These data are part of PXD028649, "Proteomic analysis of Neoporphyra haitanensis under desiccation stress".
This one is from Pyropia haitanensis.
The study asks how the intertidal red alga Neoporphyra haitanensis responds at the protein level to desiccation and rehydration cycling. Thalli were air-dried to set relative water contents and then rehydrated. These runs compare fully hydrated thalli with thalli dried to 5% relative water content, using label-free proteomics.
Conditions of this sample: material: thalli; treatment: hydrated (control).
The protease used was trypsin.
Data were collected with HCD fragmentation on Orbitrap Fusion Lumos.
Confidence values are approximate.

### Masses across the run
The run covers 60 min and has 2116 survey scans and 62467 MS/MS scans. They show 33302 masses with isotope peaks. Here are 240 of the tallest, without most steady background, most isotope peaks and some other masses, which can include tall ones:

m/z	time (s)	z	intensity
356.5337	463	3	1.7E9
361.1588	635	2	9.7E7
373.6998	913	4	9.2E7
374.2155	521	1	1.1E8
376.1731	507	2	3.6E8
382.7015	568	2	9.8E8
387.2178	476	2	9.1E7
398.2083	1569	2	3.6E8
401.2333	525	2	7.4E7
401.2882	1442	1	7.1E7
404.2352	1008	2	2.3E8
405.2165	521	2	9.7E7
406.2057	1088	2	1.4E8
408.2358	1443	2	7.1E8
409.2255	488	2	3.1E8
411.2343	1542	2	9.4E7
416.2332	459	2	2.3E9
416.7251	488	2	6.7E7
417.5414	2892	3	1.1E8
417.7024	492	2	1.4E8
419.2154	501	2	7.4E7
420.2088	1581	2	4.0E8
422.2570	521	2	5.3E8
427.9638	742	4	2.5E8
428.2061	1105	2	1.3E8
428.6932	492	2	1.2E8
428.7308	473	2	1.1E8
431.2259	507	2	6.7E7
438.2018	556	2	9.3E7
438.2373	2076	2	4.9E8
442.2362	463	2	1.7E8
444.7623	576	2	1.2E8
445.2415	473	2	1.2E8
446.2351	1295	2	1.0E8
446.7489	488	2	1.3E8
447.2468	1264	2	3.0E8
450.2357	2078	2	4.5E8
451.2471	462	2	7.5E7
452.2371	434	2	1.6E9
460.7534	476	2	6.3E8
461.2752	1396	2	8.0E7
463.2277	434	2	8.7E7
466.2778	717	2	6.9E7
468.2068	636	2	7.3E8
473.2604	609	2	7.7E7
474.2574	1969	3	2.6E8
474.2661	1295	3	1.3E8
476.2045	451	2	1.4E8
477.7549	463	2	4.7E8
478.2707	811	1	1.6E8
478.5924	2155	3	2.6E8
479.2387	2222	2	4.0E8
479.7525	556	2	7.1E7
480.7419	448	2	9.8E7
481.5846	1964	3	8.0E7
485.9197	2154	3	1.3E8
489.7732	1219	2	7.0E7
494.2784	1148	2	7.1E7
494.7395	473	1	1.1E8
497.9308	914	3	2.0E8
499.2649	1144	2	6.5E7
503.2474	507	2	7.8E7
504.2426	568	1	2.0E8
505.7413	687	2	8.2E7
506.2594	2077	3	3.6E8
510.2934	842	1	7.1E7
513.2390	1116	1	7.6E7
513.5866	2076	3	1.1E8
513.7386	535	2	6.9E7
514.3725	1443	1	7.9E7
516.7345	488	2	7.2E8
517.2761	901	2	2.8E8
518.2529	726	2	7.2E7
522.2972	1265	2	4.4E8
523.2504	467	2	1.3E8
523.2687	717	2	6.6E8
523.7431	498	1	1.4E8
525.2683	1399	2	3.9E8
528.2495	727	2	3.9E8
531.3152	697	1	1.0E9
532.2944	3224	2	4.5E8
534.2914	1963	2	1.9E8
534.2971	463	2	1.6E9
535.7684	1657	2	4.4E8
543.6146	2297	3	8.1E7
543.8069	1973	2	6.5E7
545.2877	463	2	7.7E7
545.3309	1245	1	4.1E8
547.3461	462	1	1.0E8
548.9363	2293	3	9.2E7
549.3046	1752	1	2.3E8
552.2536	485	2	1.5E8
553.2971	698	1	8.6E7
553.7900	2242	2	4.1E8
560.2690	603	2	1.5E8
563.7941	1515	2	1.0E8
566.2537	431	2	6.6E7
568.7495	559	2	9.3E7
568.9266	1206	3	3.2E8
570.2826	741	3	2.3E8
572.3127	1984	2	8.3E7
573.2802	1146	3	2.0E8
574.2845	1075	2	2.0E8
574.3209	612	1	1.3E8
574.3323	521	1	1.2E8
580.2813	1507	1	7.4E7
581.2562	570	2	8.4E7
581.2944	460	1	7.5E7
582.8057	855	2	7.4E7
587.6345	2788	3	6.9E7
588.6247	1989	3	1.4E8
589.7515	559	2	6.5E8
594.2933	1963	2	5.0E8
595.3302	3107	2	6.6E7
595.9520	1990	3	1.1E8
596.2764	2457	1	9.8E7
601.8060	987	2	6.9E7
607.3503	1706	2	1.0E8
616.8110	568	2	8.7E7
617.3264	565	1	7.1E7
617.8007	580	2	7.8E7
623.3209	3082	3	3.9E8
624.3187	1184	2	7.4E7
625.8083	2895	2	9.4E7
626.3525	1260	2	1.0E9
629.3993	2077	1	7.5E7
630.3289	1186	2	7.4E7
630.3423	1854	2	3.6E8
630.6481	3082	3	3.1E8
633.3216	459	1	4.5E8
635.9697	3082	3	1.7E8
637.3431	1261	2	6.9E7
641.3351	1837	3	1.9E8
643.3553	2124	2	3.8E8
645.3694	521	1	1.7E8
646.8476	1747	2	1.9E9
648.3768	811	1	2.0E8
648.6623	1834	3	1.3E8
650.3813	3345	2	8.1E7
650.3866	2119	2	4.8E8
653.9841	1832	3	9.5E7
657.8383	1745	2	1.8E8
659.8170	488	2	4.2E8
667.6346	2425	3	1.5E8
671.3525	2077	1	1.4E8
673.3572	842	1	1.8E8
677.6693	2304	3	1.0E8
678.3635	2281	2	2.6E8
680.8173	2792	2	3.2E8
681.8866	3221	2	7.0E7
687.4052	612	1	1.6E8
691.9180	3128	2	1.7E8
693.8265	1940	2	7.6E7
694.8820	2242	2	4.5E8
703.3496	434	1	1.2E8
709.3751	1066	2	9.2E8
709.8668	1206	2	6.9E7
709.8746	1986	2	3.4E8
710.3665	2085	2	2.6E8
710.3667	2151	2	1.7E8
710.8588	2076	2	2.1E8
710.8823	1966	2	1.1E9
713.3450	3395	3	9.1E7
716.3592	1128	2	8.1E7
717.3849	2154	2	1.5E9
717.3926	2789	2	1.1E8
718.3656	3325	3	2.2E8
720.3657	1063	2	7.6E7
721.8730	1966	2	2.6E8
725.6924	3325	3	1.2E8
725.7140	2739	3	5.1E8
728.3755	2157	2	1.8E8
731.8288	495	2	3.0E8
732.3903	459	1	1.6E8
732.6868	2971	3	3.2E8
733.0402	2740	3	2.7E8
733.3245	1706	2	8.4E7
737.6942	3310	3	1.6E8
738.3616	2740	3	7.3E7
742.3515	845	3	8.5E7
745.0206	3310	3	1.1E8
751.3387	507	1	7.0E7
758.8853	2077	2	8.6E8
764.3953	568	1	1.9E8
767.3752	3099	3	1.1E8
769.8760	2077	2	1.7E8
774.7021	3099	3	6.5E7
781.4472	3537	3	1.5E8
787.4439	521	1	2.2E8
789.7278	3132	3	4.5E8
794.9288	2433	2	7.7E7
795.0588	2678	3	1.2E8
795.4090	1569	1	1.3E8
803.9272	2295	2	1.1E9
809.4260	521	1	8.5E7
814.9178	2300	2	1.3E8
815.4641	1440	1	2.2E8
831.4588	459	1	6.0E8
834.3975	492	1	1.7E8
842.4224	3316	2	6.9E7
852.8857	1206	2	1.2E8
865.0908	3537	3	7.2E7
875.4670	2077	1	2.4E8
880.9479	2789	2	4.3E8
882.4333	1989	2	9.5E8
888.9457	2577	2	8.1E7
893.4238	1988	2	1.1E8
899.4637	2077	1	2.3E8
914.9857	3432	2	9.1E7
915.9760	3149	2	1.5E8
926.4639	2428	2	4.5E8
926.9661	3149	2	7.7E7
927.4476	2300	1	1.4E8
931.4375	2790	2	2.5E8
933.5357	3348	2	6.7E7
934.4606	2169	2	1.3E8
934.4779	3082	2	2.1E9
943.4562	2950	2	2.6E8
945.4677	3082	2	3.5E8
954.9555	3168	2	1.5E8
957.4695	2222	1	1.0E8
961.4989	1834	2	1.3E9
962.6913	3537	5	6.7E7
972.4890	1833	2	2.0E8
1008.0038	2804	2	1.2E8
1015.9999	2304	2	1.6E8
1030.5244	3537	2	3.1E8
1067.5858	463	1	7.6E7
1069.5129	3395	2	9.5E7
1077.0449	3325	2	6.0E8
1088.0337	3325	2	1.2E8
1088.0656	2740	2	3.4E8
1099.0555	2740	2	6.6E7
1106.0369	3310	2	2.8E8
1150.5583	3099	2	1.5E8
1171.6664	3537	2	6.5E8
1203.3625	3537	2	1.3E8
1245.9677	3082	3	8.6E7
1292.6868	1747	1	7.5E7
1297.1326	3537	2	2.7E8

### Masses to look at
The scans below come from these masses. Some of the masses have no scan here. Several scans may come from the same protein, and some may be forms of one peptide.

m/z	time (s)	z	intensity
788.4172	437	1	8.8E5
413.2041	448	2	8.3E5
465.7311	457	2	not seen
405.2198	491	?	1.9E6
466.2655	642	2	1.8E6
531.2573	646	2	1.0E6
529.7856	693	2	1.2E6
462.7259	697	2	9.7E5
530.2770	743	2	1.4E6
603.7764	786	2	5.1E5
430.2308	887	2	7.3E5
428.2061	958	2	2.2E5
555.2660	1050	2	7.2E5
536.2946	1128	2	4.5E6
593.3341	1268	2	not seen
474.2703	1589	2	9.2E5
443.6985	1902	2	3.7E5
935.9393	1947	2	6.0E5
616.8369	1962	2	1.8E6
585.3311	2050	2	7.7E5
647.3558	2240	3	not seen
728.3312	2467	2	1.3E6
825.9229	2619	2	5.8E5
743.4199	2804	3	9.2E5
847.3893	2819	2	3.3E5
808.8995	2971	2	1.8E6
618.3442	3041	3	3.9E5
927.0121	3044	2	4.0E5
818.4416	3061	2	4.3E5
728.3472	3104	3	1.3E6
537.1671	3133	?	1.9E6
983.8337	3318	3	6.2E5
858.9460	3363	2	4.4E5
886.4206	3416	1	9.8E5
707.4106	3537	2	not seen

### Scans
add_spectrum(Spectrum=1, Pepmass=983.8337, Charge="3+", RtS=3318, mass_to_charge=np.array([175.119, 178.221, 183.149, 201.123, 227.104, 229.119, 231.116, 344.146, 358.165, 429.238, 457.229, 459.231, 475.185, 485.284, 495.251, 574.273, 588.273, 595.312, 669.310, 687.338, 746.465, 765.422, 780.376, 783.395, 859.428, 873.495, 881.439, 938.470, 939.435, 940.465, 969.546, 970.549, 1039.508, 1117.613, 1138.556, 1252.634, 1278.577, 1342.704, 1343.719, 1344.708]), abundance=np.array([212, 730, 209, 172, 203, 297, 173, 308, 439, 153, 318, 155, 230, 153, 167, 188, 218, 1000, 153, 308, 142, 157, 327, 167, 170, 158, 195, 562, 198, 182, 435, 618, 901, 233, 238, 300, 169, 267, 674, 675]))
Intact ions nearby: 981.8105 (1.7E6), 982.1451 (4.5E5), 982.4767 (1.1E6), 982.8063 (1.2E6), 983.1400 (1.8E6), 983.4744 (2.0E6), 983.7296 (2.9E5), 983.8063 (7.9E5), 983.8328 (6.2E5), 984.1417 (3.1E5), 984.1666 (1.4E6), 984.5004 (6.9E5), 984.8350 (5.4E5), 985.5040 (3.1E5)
Possible sequences:
  LDEVMVVEPLATGTLENVTGTGQPTSYK | good
Source protein: Uncharacterized protein (I4F81_011430, A0ACC3CGG3, Pyropia yezoensis)
Peak annotations: a2 = 201.12, EP internal = 227.10, b2 = 229.12, VM internal = 231.12, DEV internal = 344.15, b3 = 358.17, a4 = 429.24, b4 = 457.23, EVMV internal = 459.23, DEVM internal = 475.19, b5 = 588.27, y5 = 595.31, b6 = 687.34, y7 = 780.38, y8 = 881.44, y9 = 938.47, y10 = 1039.51, y11 = 1138.56, y12 = 1252.63

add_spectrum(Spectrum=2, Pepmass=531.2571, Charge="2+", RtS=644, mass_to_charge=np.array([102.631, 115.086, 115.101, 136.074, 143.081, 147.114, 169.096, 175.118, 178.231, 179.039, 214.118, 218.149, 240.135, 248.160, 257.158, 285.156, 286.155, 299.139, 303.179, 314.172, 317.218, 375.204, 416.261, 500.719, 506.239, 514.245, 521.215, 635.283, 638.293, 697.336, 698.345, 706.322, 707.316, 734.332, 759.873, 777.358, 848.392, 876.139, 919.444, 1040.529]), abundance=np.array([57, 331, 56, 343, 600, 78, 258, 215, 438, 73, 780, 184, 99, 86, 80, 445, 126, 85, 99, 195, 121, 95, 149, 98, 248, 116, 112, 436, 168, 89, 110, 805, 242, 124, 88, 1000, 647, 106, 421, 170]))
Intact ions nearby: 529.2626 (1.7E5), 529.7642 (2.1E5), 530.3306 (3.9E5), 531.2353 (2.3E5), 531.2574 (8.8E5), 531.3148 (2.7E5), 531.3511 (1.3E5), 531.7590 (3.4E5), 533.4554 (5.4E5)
Possible sequences:
  AAAAAAEMAER | firm
Source protein: Uncharacterized protein (I4F81_003438, A0ACC3BTH2, Pyropia yezoensis)
Peak annotations: a2 = 115.09, b2 = 143.08, y1 = 175.12, b3 = 214.12, b4 = 285.16, y2-H2O = 286.16, y3 = 375.20, y4 = 506.24, y5 = 635.28, y6 = 706.32, y7 = 777.36, y8 = 848.39, y9 = 919.44

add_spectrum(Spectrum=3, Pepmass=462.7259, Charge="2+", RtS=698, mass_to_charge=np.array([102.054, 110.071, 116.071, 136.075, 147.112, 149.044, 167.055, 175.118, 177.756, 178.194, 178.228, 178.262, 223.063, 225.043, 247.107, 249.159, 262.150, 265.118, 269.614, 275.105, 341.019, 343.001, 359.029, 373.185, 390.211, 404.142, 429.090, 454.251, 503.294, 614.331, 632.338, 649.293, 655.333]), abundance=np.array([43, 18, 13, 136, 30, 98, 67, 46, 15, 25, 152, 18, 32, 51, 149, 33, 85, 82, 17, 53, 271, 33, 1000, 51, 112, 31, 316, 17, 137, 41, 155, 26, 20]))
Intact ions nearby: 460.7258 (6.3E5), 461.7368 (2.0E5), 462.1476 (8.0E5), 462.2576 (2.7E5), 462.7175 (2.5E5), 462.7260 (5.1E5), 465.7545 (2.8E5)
Possible sequences:
  EYELQSR | firm
Source protein: Uncharacterized protein (I4F81_008704, A0ACC3C8A5, Pyropia yezoensis)
Peak annotations: a1 = 102.05, imm(Y) = 136.08, y1 = 175.12, y2 = 262.15, a2 = 265.12, b2-H2O = 275.11, y3-NH3 = 373.19, y3 = 390.21, b3-H2O = 404.14, y4 = 503.29, y5-H2O = 614.33, y5 = 632.34

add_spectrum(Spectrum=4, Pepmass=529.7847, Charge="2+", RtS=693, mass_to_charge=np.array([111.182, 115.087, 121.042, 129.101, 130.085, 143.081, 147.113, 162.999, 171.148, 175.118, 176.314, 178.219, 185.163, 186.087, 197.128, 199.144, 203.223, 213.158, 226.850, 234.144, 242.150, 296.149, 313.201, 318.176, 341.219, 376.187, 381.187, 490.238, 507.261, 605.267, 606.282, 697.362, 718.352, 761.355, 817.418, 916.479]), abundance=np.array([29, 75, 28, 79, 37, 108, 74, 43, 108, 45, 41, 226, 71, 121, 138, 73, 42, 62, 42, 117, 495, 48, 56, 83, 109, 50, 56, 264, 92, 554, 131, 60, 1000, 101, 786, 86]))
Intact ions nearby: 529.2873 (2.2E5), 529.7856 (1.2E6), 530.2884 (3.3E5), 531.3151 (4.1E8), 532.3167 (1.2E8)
Possible sequences:
  AAVVIDNGSGR | firm
Source protein: Uncharacterized protein (I4F81_003583, A0ACC3BU08, Pyropia yezoensis)
Peak annotations: a2 = 115.09, b2 = 143.08, VV-CO internal = 171.15, y1 = 175.12, VV internal = 199.14, b3 = 242.15, b4 = 341.22, y4 = 376.19, y5 = 490.24, y6 = 605.27, y7 = 718.35, y8 = 817.42, y9 = 916.48

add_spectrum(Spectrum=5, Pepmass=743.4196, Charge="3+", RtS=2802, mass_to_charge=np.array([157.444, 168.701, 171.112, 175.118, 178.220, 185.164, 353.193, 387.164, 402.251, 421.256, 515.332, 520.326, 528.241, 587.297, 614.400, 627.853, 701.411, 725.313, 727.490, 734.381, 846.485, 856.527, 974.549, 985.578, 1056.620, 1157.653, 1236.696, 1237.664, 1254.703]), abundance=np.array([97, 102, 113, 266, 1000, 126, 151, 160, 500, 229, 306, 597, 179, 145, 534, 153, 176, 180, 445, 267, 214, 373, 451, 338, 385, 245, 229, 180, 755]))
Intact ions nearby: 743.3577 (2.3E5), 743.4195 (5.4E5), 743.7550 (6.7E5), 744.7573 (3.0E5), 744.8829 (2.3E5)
Possible sequences:
  VALHVPTQQPTAEEIVIGAVR | firm
Source protein: Uncharacterized protein (I4F81_003449, A0ACC3BTD1, Pyropia yezoensis)
Peak annotations: b2 = 171.11, y1 = 175.12, y4 = 402.25, b4 = 421.26, y5 = 515.33, b5 = 520.33, y6 = 614.40, y12 2+ = 627.85, y7 = 727.49, b8 = 846.49, y8 = 856.53, b9 = 974.55, y9 = 985.58, y10 = 1056.62, y11 = 1157.65, y12-H2O = 1236.70, y12-NH3 = 1237.66, y12 = 1254.70

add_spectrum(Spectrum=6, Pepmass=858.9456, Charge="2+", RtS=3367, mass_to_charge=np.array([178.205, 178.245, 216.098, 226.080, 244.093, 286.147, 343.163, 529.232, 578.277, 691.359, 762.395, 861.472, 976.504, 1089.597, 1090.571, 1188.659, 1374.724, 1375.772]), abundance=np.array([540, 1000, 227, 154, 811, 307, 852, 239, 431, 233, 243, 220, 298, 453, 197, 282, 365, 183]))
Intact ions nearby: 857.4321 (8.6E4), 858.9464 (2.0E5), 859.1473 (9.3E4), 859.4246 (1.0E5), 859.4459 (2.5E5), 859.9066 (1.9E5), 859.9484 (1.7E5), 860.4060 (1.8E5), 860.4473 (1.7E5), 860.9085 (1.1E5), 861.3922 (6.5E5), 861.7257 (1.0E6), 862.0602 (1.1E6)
Possible sequences:
  NEVWVLDVAISTGEGK | firm
Source protein: Uncharacterized protein (I4F81_004335, A0ACC3BUM4, Pyropia yezoensis)
Peak annotations: a2 = 216.10, b2-H2O = 226.08, b2 = 244.09, b3 = 343.16, b4 = 529.23, y6 = 578.28, y7 = 691.36, y8 = 762.40, y9 = 861.47, y10 = 976.50, y11 = 1089.60, y12 = 1188.66, y13 = 1374.72

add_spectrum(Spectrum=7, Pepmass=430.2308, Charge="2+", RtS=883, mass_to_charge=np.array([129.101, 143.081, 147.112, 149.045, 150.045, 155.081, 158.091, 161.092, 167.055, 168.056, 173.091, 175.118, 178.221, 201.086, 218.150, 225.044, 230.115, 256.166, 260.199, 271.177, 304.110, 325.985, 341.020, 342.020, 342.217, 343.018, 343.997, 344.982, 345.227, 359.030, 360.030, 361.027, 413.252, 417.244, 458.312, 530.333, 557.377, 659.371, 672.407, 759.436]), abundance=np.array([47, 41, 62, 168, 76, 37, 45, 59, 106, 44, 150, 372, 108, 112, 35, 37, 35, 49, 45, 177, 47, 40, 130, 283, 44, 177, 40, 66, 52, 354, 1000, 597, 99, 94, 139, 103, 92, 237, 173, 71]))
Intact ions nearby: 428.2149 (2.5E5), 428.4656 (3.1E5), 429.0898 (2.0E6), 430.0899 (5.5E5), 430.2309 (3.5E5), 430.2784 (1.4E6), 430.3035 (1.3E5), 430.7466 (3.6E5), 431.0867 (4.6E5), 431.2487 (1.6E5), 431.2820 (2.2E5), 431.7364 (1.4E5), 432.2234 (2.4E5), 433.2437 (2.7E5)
Possible sequences:
  AEEILER | tentative
Source protein: Uncharacterized protein (I4F81_008704, A0ACC3C8A5, Pyropia yezoensis), if the peptide is right
Peak annotations: y1-NH3 = 158.09, a2 = 173.09, y1 = 175.12, b2 = 201.09, y3 = 417.24, y4 = 530.33, y5 = 659.37

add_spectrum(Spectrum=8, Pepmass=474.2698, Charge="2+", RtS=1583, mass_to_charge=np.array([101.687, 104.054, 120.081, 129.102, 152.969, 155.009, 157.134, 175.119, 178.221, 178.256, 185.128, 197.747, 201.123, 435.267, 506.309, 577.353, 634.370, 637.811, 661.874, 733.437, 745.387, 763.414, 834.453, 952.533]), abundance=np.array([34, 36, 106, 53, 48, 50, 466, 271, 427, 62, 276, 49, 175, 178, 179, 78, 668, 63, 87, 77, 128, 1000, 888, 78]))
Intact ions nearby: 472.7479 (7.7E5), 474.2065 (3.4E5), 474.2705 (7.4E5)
Possible sequences:
  IAEGAAFIR | firm
Source protein: Uncharacterized protein (I4F81_008778, A0ACC3C852, Pyropia yezoensis)
Peak annotations: imm(F) = 120.08, a2 = 157.13, y1 = 175.12, b2 = 185.13, y3 = 435.27, y4 = 506.31, y5 = 577.35, y6 = 634.37, y7-H2O = 745.39, y7 = 763.41, y8 = 834.45

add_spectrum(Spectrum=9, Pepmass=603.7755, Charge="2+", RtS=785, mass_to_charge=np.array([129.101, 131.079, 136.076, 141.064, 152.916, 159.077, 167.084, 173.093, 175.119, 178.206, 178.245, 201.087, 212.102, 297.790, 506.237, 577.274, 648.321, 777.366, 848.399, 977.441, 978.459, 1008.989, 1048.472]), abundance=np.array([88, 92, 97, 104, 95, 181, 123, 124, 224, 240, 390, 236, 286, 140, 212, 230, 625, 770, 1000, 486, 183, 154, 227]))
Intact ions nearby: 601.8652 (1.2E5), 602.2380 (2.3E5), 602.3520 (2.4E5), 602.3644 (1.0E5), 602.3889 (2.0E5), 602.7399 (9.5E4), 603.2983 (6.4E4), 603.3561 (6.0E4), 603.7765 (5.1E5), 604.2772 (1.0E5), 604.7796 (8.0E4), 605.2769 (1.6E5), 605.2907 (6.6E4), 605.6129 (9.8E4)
Possible sequences:
  ASAEAEAAMAER | firm
Source protein: Uncharacterized protein (I4F81_003438, A0ACC3BTH2, Pyropia yezoensis)
Peak annotations: a2 = 131.08, b2-H2O = 141.06, b2 = 159.08, AE-CO internal = 173.09, y1 = 175.12, AE internal = 201.09, b3-H2O = 212.10, y4 = 506.24, y5 = 577.27, y6 = 648.32, y7 = 777.37, y8 = 848.40, y9 = 977.44, y10 = 1048.47

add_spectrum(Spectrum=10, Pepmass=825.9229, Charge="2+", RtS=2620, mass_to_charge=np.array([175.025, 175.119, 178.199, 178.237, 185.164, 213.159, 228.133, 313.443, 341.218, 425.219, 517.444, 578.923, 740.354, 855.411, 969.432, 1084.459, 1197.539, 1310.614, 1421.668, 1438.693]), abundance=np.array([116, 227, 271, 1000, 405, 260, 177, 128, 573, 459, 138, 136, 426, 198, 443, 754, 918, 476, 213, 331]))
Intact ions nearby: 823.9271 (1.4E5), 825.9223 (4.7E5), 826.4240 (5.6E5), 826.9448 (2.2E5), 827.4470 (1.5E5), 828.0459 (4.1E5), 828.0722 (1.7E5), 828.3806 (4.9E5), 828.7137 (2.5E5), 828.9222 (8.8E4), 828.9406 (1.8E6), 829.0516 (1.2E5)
Possible sequences:
  LVQLLDNDSLDYSR | firm
Source protein: Uncharacterized protein (I4F81_005174, A0ACC3BX29, Pyropia yezoensis)
Peak annotations: y1 = 175.12, a2 = 185.16, b2 = 213.16, VQ internal = 228.13, b3 = 341.22, y3 = 425.22, y6 = 740.35, y8 = 969.43, y9 = 1084.46, y10 = 1197.54, y11 = 1310.61, y12-NH3 = 1421.67, y12 = 1438.69

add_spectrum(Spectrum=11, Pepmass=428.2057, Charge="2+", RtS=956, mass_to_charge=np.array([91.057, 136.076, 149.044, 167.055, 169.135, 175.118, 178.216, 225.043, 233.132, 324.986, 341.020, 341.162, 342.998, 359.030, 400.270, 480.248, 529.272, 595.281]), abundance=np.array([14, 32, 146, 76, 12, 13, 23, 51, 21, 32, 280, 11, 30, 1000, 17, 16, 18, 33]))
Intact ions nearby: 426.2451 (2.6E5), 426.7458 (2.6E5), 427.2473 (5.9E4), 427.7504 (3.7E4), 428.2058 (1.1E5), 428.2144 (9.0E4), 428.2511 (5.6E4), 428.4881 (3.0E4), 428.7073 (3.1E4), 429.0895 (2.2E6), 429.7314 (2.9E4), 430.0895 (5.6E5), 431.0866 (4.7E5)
Possible sequences: not identified

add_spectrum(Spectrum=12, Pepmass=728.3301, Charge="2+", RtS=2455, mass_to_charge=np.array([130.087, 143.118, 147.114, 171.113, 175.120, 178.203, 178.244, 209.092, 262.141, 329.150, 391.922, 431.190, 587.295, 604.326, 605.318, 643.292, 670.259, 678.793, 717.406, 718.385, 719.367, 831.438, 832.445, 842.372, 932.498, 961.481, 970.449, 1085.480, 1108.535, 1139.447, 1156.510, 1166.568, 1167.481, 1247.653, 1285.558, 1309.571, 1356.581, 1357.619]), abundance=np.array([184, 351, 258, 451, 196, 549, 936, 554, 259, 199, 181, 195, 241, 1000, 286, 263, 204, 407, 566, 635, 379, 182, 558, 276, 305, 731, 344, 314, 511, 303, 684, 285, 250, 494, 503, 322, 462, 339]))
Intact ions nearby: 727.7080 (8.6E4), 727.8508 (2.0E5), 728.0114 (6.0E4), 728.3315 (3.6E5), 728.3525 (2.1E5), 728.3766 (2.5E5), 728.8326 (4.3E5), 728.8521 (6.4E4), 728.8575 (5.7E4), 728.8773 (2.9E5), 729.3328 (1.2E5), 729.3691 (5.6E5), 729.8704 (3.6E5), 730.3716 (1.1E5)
Possible sequences: unknown

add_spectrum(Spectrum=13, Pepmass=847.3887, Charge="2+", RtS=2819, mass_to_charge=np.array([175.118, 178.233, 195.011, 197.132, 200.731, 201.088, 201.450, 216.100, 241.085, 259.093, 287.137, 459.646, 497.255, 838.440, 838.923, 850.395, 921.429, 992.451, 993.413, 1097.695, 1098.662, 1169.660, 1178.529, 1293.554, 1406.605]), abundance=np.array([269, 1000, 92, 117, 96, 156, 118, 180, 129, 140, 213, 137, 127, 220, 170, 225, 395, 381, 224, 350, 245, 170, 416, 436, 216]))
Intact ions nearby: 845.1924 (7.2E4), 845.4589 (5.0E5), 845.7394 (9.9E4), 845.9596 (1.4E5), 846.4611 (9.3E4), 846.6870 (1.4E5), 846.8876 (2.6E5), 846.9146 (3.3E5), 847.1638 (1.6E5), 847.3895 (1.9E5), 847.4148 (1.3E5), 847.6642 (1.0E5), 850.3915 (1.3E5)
Possible sequences:
  QSALDWAASEAAMADR via the M+1 peak | good
Source protein: Uncharacterized protein (I4F81_003438, A0ACC3BTH2, Pyropia yezoensis)
Peak annotations: y1 = 175.12, b2 = 216.10, b3 = 287.14, y10 = 992.45, y11 = 1178.53, y12 = 1293.55

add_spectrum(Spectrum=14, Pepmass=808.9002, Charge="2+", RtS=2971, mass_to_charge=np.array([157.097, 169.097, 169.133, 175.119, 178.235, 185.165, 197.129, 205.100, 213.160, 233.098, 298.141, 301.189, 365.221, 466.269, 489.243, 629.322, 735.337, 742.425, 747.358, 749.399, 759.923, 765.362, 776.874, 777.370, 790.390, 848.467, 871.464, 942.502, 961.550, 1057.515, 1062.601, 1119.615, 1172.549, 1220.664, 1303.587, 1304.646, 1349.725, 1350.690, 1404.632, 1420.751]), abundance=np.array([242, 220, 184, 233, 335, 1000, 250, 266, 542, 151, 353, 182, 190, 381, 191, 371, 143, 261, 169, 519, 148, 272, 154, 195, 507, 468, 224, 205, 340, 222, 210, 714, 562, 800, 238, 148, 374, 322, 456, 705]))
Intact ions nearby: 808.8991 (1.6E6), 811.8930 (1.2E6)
Possible sequences:
  LVTMDDAELYTFAK | firm
Source protein: Uncharacterized protein (I4F81_008778, A0ACC3C852, Pyropia yezoensis)
Peak annotations: a2 = 185.17, b2 = 213.16, y3 = 365.22, y4 = 466.27, y5 = 629.32, y6 = 742.43, y7 = 871.46, y8 = 942.50, y9 = 1057.52, y10 = 1172.55, y11 = 1303.59, y12 = 1404.63

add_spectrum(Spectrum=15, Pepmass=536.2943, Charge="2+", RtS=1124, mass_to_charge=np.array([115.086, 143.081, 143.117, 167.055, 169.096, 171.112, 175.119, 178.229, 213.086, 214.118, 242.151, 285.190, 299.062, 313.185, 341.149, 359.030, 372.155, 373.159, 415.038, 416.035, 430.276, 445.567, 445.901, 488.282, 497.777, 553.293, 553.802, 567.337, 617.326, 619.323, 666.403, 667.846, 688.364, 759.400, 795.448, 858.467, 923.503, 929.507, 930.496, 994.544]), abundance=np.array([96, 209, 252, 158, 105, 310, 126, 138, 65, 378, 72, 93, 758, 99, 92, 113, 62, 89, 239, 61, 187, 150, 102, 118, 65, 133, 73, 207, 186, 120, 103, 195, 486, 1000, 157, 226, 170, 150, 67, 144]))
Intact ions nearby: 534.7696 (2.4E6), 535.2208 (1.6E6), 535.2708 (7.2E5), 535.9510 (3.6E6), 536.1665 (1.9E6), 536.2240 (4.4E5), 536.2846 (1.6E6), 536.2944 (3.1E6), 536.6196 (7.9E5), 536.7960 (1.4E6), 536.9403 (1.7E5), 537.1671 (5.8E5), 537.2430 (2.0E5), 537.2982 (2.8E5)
Possible sequences: none found

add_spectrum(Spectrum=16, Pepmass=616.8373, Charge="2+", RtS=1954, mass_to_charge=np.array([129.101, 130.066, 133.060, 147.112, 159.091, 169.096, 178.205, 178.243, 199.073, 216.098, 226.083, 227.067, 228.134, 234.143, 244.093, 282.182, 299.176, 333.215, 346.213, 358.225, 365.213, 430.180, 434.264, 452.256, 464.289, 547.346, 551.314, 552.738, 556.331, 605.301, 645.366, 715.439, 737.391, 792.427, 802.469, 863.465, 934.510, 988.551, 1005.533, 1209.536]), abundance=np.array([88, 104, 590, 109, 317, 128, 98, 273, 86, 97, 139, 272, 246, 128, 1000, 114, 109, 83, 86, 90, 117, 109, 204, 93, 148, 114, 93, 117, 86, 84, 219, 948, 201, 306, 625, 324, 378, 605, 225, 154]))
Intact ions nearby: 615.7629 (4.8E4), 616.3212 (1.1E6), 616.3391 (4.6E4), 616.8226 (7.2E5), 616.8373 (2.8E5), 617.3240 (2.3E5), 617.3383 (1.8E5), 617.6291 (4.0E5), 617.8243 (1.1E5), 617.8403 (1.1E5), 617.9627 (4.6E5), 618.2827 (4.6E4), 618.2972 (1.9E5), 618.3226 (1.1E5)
Possible sequences:
  AGVAAAFAEVQAK | firm
Source protein: Uncharacterized protein (I4F81_003438, A0ACC3BTH2, Pyropia yezoensis)
Peak annotations: y1-H2O = 129.10, y1 = 147.11, b3 = 228.13, b4 = 299.18, y3 = 346.21, y6 = 645.37, y7 = 792.43, y8 = 863.47, y9 = 934.51, y10 = 1005.53

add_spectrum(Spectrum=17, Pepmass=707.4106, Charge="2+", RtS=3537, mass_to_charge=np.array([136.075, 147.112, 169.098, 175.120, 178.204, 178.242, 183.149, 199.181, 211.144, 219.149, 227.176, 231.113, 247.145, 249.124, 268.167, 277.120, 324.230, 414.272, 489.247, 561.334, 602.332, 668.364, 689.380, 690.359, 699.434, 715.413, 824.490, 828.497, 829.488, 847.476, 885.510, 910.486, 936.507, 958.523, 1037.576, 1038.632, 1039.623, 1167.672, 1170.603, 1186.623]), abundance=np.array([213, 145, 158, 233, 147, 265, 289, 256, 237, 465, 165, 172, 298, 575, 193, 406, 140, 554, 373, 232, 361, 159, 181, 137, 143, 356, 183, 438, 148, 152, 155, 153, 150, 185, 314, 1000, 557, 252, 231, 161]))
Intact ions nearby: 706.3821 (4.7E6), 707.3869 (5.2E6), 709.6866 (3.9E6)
Possible sequences:
  VFEPLLLLGQER | firm
Source protein: Uncharacterized protein (I4F81_001911, A0ACC3BNL3, Pyropia yezoensis)
Peak annotations: y1 = 175.12, a2 = 219.15, b2 = 247.15, PLL internal = 324.23, y4 = 489.25, y5 = 602.33, y6 = 715.41, y7 = 828.50, y9 = 1038.63, y10 = 1167.67

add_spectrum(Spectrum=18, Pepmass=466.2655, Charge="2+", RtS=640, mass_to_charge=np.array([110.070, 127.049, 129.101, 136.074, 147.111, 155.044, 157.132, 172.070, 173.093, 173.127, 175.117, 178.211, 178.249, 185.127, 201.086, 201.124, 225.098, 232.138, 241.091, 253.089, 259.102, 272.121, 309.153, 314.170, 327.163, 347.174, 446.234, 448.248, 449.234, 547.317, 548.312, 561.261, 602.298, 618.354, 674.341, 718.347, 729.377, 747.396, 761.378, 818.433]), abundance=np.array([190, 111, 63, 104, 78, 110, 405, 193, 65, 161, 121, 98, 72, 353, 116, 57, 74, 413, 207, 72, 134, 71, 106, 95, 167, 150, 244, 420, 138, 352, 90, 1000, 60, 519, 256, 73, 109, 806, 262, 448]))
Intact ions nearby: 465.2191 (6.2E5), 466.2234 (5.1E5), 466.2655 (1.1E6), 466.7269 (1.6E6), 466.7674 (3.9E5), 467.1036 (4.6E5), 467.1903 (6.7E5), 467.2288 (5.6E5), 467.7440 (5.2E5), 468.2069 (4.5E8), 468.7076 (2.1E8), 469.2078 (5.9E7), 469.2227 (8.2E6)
Possible sequences:
  LAEAVTTAR | firm
Source protein: Uncharacterized protein (I4F81_003438, A0ACC3BTH2, Pyropia yezoensis)
Peak annotations: a2 = 157.13, TA internal = 173.09, VT-CO internal = 173.13, y1 = 175.12, b2 = 185.13, AE internal = 201.09, VT internal = 201.12, AEA internal = 272.12, b3 = 314.17, y4 = 448.25, y5 = 547.32, y6 = 618.35, y7-H2O = 729.38, y7 = 747.40, y8 = 818.43

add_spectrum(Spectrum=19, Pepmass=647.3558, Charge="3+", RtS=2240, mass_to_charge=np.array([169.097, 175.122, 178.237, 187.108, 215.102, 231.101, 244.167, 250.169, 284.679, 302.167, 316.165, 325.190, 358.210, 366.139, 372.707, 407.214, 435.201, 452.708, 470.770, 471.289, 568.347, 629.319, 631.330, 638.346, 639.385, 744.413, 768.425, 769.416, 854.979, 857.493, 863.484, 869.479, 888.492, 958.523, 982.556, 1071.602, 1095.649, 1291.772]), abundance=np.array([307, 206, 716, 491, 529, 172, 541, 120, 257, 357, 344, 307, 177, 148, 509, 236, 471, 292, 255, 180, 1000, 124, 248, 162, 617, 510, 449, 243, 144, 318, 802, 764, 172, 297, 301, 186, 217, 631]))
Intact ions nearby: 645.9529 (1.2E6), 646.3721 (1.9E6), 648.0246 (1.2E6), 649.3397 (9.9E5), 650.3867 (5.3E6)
Possible sequences:
  VDPAEHPVLLTEAPLNPK | firm
Source protein: Uncharacterized protein (I4F81_003583, A0ACC3BU08, Pyropia yezoensis)
Peak annotations: PA internal = 169.10, a2 = 187.11, b2 = 215.10, y2 = 244.17, y5 2+ = 284.68, PLN internal = 325.19, y3 = 358.21, PAEH internal = 435.20, y4 = 471.29, y5 = 568.35, y6 = 639.39, y7 = 768.43, y16-NH3 2+ = 854.98, y16 2+ = 863.48, y8 = 869.48, y9 = 982.56, b10 = 1071.60, y10 = 1095.65, y12 = 1291.77

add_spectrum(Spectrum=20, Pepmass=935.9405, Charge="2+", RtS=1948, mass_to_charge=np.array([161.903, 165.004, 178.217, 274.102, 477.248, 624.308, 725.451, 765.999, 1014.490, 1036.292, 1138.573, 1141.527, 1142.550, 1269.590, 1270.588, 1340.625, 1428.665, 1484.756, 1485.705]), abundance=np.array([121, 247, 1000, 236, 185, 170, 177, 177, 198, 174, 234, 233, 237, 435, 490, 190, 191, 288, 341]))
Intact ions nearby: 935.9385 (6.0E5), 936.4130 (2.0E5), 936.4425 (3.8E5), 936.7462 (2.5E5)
Possible sequences:
  SEGLGSAGAQNQFFSNTR | good
Source protein: Probable protein-export membrane protein SecG (ORF71, M9PRR8, Pyropia haitanensis)
Peak annotations: b3 = 274.10, y5 = 624.31, y9 = 1141.53, y11 = 1269.59, y11 M+1 = 1270.59, y12 = 1340.63

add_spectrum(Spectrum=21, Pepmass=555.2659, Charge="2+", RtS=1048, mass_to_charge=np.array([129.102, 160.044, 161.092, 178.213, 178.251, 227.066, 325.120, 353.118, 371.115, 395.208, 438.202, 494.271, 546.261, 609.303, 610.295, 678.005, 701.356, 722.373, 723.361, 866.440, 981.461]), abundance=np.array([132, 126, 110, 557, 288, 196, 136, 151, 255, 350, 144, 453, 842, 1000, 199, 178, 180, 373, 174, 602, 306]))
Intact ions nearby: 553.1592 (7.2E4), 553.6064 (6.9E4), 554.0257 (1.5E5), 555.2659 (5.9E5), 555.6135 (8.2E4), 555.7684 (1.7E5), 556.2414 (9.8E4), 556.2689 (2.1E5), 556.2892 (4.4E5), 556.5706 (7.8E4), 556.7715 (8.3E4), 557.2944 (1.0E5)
Possible sequences:
  QDGSIDVYGR | firm
Source protein: Uncharacterized protein (I4F81_011430, A0ACC3CGG3, Pyropia yezoensis)
Peak annotations: b2-NH3 = 227.07, b4-NH3 = 371.12, y3 = 395.21, y4 = 494.27, prec-H2O 2+ = 546.26, y5 = 609.30, y6 = 722.37, y8 = 866.44, y9 = 981.46

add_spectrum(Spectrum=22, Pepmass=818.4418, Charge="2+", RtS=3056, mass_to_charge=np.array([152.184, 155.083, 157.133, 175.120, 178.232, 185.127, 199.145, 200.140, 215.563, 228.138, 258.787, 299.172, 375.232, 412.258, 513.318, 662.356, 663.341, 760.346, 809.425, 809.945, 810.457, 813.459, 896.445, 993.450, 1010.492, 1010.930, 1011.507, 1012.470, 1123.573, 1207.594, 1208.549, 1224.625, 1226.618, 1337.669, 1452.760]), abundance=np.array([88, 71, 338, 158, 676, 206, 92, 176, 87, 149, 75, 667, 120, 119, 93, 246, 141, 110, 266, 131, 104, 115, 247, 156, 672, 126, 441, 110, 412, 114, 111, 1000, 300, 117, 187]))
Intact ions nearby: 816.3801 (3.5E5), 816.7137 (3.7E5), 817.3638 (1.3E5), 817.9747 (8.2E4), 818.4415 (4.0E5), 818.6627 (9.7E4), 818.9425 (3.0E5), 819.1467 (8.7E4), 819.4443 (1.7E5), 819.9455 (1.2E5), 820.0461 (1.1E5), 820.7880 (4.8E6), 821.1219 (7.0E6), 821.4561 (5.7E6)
Possible sequences:
  AINITLNSFGTELSR | firm
Source protein: Uncharacterized protein (I4F81_000807, A0ACC3BJS5, Pyropia yezoensis)
Peak annotations: a2 = 157.13, y1 = 175.12, b2 = 185.13, b3 = 299.17, y3 = 375.23, b4 = 412.26, y6 = 662.36, y7 = 809.43, y8 = 896.45, y9-NH3 = 993.45, y9 = 1010.49, y10 = 1123.57, y11-NH3 = 1207.59, y11 = 1224.63

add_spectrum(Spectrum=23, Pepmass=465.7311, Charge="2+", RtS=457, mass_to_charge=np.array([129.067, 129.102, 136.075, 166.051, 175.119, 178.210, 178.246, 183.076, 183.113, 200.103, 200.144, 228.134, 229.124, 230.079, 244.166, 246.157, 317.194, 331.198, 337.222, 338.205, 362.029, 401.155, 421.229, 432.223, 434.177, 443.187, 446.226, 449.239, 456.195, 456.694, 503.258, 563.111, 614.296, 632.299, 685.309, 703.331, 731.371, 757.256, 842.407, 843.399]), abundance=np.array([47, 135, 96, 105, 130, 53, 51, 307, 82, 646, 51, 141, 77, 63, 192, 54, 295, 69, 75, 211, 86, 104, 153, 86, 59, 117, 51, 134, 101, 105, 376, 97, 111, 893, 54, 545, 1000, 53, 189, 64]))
Possible sequences:
  AGVAGEDSPK | firm
Source protein: a variant or close relative of Uncharacterized protein (I4F81_003583, A0ACC3BU08, Pyropia yezoensis)
Peak annotations: b2 = 129.07, y1-H2O = 129.10, b3 = 228.13, y2 = 244.17, y3 = 331.20, y4 = 446.23, y6 = 632.30, y7-H2O = 685.31, y7 = 703.33

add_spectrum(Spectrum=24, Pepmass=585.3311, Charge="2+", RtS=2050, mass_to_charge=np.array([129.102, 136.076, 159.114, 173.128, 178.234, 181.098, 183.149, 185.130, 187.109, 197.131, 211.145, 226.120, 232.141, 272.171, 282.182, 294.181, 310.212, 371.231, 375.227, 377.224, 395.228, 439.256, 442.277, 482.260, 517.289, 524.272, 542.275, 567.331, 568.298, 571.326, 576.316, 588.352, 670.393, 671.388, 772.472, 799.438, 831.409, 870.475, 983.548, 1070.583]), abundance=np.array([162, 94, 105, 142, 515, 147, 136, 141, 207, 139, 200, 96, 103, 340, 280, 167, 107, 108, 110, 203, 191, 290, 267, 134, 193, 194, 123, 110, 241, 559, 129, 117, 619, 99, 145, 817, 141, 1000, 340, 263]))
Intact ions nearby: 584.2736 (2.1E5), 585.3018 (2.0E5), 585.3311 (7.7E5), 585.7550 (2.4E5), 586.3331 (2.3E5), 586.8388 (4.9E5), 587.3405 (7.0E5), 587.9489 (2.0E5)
Possible sequences:
  VSLAEVEAVPR | firm
Source protein: Uncharacterized protein (I4F81_010396, A0ACC3CCM0, Pyropia yezoensis)
Peak annotations: a2 = 159.11, LA internal = 185.13, b2 = 187.11, VP internal = 197.13, y2 = 272.17, b3-H2O = 282.18, b4 = 371.23, y4 = 442.28, b5-H2O = 482.26, y5 = 571.33, prec-H2O 2+ = 576.32, y6 = 670.39, y7 = 799.44, y8 = 870.48, y9 = 983.55, y10 = 1070.58

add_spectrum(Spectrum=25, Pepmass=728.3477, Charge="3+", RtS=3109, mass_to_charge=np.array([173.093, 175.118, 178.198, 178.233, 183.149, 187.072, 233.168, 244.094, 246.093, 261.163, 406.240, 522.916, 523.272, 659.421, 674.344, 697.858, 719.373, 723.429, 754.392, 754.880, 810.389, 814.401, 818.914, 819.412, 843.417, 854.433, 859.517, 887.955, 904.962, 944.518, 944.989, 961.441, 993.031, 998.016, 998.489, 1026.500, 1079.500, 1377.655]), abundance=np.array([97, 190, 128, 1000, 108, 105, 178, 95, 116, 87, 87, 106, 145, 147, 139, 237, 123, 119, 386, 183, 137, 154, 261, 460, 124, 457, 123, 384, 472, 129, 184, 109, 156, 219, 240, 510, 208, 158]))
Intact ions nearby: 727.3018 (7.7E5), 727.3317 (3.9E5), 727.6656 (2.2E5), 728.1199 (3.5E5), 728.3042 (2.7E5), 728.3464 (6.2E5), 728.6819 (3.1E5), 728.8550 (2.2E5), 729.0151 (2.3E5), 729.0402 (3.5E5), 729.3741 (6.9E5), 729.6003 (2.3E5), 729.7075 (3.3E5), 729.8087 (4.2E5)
Possible sequences:
  MGGETAELMSQALAFEADRR | good
Source protein: Uncharacterized protein (I4F81_000807, A0ACC3BJS5, Pyropia yezoensis)
Peak annotations: y1 = 175.12, GGE internal = 244.09, b3 = 246.09, y13 2+ = 754.39, y14 2+ = 818.91, y14 2+ M+1 = 819.41, y15 2+ = 854.43, y16 2+ = 904.96, y19 2+ = 1026.50, y12-NH3 = 1377.66

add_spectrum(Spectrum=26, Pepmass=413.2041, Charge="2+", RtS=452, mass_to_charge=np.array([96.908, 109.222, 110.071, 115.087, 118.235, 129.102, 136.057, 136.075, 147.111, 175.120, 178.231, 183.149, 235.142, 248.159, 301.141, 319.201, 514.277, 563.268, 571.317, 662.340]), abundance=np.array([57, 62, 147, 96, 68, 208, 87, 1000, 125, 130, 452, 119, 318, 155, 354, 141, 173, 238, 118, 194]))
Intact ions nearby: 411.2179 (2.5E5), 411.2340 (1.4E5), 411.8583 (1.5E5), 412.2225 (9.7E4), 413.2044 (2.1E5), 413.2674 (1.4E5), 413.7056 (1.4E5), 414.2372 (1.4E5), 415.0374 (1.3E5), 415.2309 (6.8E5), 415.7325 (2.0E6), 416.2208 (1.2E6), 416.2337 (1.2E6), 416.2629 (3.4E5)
Possible sequences:
  YVDEATK | good
Source protein: Uncharacterized protein (I4F81_001911, A0ACC3BNL3, Pyropia yezoensis)
Peak annotations: y1-H2O = 129.10, imm(Y) = 136.08, y1 = 147.11, a2 = 235.14, y2 = 248.16, y3 = 319.20, y5 = 563.27, y6 = 662.34

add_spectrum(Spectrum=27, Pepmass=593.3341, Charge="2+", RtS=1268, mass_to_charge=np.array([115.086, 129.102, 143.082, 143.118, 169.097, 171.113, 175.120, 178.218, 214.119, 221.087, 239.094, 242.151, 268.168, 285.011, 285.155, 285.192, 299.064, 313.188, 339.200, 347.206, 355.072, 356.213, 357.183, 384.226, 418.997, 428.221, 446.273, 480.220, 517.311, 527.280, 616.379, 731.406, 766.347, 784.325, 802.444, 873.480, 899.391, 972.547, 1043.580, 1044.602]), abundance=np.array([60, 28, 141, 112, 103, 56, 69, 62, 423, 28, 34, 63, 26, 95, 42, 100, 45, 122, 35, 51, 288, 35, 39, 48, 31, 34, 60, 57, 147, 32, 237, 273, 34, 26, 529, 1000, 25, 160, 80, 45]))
Possible sequences:
  AAAVAADIAERK | firm
Source protein: Uncharacterized protein (I4F81_003438, A0ACC3BTH2, Pyropia yezoensis)
Peak annotations: a2 = 115.09, y1-H2O = 129.10, b2 = 143.08, AV-CO internal = 143.12, AV internal = 171.11, b3 = 214.12, AAV internal = 242.15, a4 = 285.19, b4 = 313.19, b5 = 384.23, y5 = 616.38, y6 = 731.41, y7 = 802.44, y8 = 873.48, y9 = 972.55, y10 = 1043.58

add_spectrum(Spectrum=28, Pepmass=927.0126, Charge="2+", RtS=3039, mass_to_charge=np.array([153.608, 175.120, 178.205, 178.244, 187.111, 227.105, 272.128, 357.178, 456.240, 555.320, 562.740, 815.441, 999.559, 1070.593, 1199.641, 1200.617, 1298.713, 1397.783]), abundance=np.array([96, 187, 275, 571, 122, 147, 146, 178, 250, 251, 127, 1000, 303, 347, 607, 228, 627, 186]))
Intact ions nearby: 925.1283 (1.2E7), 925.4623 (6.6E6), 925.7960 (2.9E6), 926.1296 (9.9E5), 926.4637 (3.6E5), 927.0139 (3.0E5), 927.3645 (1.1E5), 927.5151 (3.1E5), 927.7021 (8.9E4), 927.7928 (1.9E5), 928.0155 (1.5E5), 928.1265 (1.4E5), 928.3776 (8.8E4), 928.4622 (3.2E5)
Possible sequences:
  VGDLAVVEAALPSGVSGGVR | good
Source protein: Uncharacterized protein (I4F81_010396, A0ACC3CCM0, Pyropia yezoensis)
Peak annotations: y1 = 175.12, b3 = 272.13, GDLA internal = 357.18, b5 = 456.24, b6 = 555.32, y9 = 815.44, y11 = 999.56, y12 = 1070.59, y13 = 1199.64, y14 = 1298.71, y15 = 1397.78

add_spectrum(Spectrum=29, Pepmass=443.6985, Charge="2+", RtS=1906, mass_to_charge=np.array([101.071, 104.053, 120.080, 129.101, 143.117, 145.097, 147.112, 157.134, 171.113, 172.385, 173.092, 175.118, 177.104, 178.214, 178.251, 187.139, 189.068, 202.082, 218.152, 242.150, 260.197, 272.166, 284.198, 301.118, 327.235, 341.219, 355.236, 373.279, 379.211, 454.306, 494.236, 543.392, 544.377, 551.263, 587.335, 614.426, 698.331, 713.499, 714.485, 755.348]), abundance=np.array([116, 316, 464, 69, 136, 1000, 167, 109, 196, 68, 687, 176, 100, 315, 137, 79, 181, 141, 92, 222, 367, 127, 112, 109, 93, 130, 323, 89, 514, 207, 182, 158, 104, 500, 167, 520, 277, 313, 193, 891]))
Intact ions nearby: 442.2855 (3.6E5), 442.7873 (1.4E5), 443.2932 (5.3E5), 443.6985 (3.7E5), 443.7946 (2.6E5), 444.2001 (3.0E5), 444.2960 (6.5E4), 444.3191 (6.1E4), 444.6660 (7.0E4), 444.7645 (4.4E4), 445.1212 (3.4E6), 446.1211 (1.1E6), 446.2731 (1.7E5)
Possible sequences:
  MGFGDGFR | firm
Source protein: Uncharacterized protein (I4F81_003449, A0ACC3BTD1, Pyropia yezoensis)
Peak annotations: imm(M) = 104.05, imm(F) = 120.08, y1 = 175.12, b2 = 189.07, y3 = 379.21, y4 = 494.24, y5 = 551.26, y6 = 698.33, y7 = 755.35

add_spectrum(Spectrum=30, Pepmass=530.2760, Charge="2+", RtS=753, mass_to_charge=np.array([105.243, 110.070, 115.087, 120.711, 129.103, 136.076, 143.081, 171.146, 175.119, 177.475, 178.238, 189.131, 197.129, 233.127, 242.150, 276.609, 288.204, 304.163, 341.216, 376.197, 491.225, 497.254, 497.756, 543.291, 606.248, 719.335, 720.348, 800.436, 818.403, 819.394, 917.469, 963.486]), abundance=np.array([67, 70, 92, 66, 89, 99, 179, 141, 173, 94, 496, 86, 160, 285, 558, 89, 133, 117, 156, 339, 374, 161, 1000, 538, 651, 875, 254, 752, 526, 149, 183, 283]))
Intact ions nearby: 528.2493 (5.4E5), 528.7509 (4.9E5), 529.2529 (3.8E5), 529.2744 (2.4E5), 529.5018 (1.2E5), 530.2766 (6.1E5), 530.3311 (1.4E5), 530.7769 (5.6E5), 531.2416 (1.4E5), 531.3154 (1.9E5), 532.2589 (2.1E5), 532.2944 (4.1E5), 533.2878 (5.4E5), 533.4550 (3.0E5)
Relative to scan 4, the neutral mass is about 0.98 Da heavier. The peaks in common include scan 4's b2, b3, b4, y1 and y4. Shifted by that mass: scan 4's y5 to 491.23, y6 to 606.25, y7 to 719.34, y8 to 818.40, y9 to 917.47.
Possible sequences:
  AAVVIDN(deam)GSGR | firm
Source protein: Uncharacterized protein (I4F81_003583, A0ACC3BU08, Pyropia yezoensis)
Peak annotations: a2 = 115.09, b2 = 143.08, y1 = 175.12, b3 = 242.15, b4 = 341.22, y4 = 376.20, y5 = 491.23, y6 = 606.25, y7 = 719.34, y8 = 818.40, y9 = 917.47

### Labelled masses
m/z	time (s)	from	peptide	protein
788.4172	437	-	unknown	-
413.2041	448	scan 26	YVDEATK	Uncharacterized protein (A0ACC3BNL3)
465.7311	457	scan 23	AGVAGEDSPK	a variant or close relative of Uncharacterized protein (A0ACC3BU08)
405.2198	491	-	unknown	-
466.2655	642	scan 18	LAEAVTTAR	Uncharacterized protein (A0ACC3BTH2)
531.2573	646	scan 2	AAAAAAEMAER	Uncharacterized protein (A0ACC3BTH2)
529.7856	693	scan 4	AAVVIDNGSGR	Uncharacterized protein (A0ACC3BU08)
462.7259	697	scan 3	EYELQSR	Uncharacterized protein (A0ACC3C8A5)
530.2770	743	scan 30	AAVVIDN(deam)GSGR	Uncharacterized protein (A0ACC3BU08)
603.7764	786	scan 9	ASAEAEAAMAER	Uncharacterized protein (A0ACC3BTH2)
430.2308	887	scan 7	AEEILER (uncertain)	Uncharacterized protein (A0ACC3C8A5), if the peptide is right
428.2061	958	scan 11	unknown	-
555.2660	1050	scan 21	QDGSIDVYGR	Uncharacterized protein (A0ACC3CGG3)
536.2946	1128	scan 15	unknown	-
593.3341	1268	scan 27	AAAVAADIAERK	Uncharacterized protein (A0ACC3BTH2)
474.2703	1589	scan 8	IAEGAAFIR	Uncharacterized protein (A0ACC3C852)
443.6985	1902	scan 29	MGFGDGFR	Uncharacterized protein (A0ACC3BTD1)
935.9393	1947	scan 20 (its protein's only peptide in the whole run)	SEGLGSAGAQNQFFSNTR	ORF71 (rests on one peptide)
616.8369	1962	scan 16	AGVAAAFAEVQAK	Uncharacterized protein (A0ACC3BTH2)
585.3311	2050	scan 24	VSLAEVEAVPR	Uncharacterized protein (A0ACC3CCM0)
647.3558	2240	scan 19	VDPAEHPVLLTEAPLNPK	Uncharacterized protein (A0ACC3BU08)
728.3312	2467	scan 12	unknown	-
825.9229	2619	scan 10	LVQLLDNDSLDYSR	Uncharacterized protein (A0ACC3BX29)
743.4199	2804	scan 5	VALHVPTQQPTAEEIVIGAVR	Uncharacterized protein (A0ACC3BTD1)
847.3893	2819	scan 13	QSALDWAASEAAMADR via the M+1 peak	Uncharacterized protein (A0ACC3BTH2)
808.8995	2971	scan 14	LVTMDDAELYTFAK	Uncharacterized protein (A0ACC3C852)
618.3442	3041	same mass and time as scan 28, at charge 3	VGDLAVVEAALPSGVSGGVR	Uncharacterized protein (A0ACC3CCM0)
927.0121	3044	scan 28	VGDLAVVEAALPSGVSGGVR	Uncharacterized protein (A0ACC3CCM0)
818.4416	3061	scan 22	AINITLNSFGTELSR	Uncharacterized protein (A0ACC3BJS5)
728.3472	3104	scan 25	MGGETAELMSQALAFEADRR	Uncharacterized protein (A0ACC3BJS5)
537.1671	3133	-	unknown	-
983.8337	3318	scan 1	LDEVMVVEPLATGTLENVTGTGQPTSYK	Uncharacterized protein (A0ACC3CGG3)
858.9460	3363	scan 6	NEVWVLDVAISTGEGK	Uncharacterized protein (A0ACC3BUM4)
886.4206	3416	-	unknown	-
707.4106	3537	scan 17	VFEPLLLLGQER	Uncharacterized protein (A0ACC3BNL3)

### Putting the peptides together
- Scans 1 and 21: 2 peptides of Uncharacterized protein (I4F81_011430, A0ACC3CGG3, Pyropia yezoensis). These scans cover residues 76-103 and 196-205 of its 221 residues.
- Scans 2, 9, 13, 16, 18 and 27: 6 peptides of Uncharacterized protein (I4F81_003438, A0ACC3BTH2, Pyropia yezoensis). These scans cover residues 98-108, 156-167, 213-228, 340-351, 588-600 and 633-641 of its 768 residues.
- Scans 4, 19, 23 and 30: 3 peptides of Uncharacterized protein (I4F81_003583, A0ACC3BU08, Pyropia yezoensis) or of its close relatives.
- Scans 5 and 29: 2 peptides of Uncharacterized protein (I4F81_003449, A0ACC3BTD1, Pyropia yezoensis). These scans cover residues 43-63 and 175-182 of its 189 residues.
- Scans 8 and 14: 2 peptides of Uncharacterized protein (I4F81_008778, A0ACC3C852, Pyropia yezoensis). These scans cover residues 172-180 and 207-220 of its 329 residues.
- Scans 17 and 26: 2 peptides of Uncharacterized protein (I4F81_001911, A0ACC3BNL3, Pyropia yezoensis). These scans cover residues 49-60 and 97-103 of its 144 residues.
- Scans 22 and 25: 2 peptides of Uncharacterized protein (I4F81_000807, A0ACC3BJS5, Pyropia yezoensis). These scans cover residues 200-234 of its 350 residues.
- Scans 24 and 28: 2 peptides of Uncharacterized protein (I4F81_010396, A0ACC3CCM0, Pyropia yezoensis). These scans cover residues 76-95 and 149-159 of its 262 residues.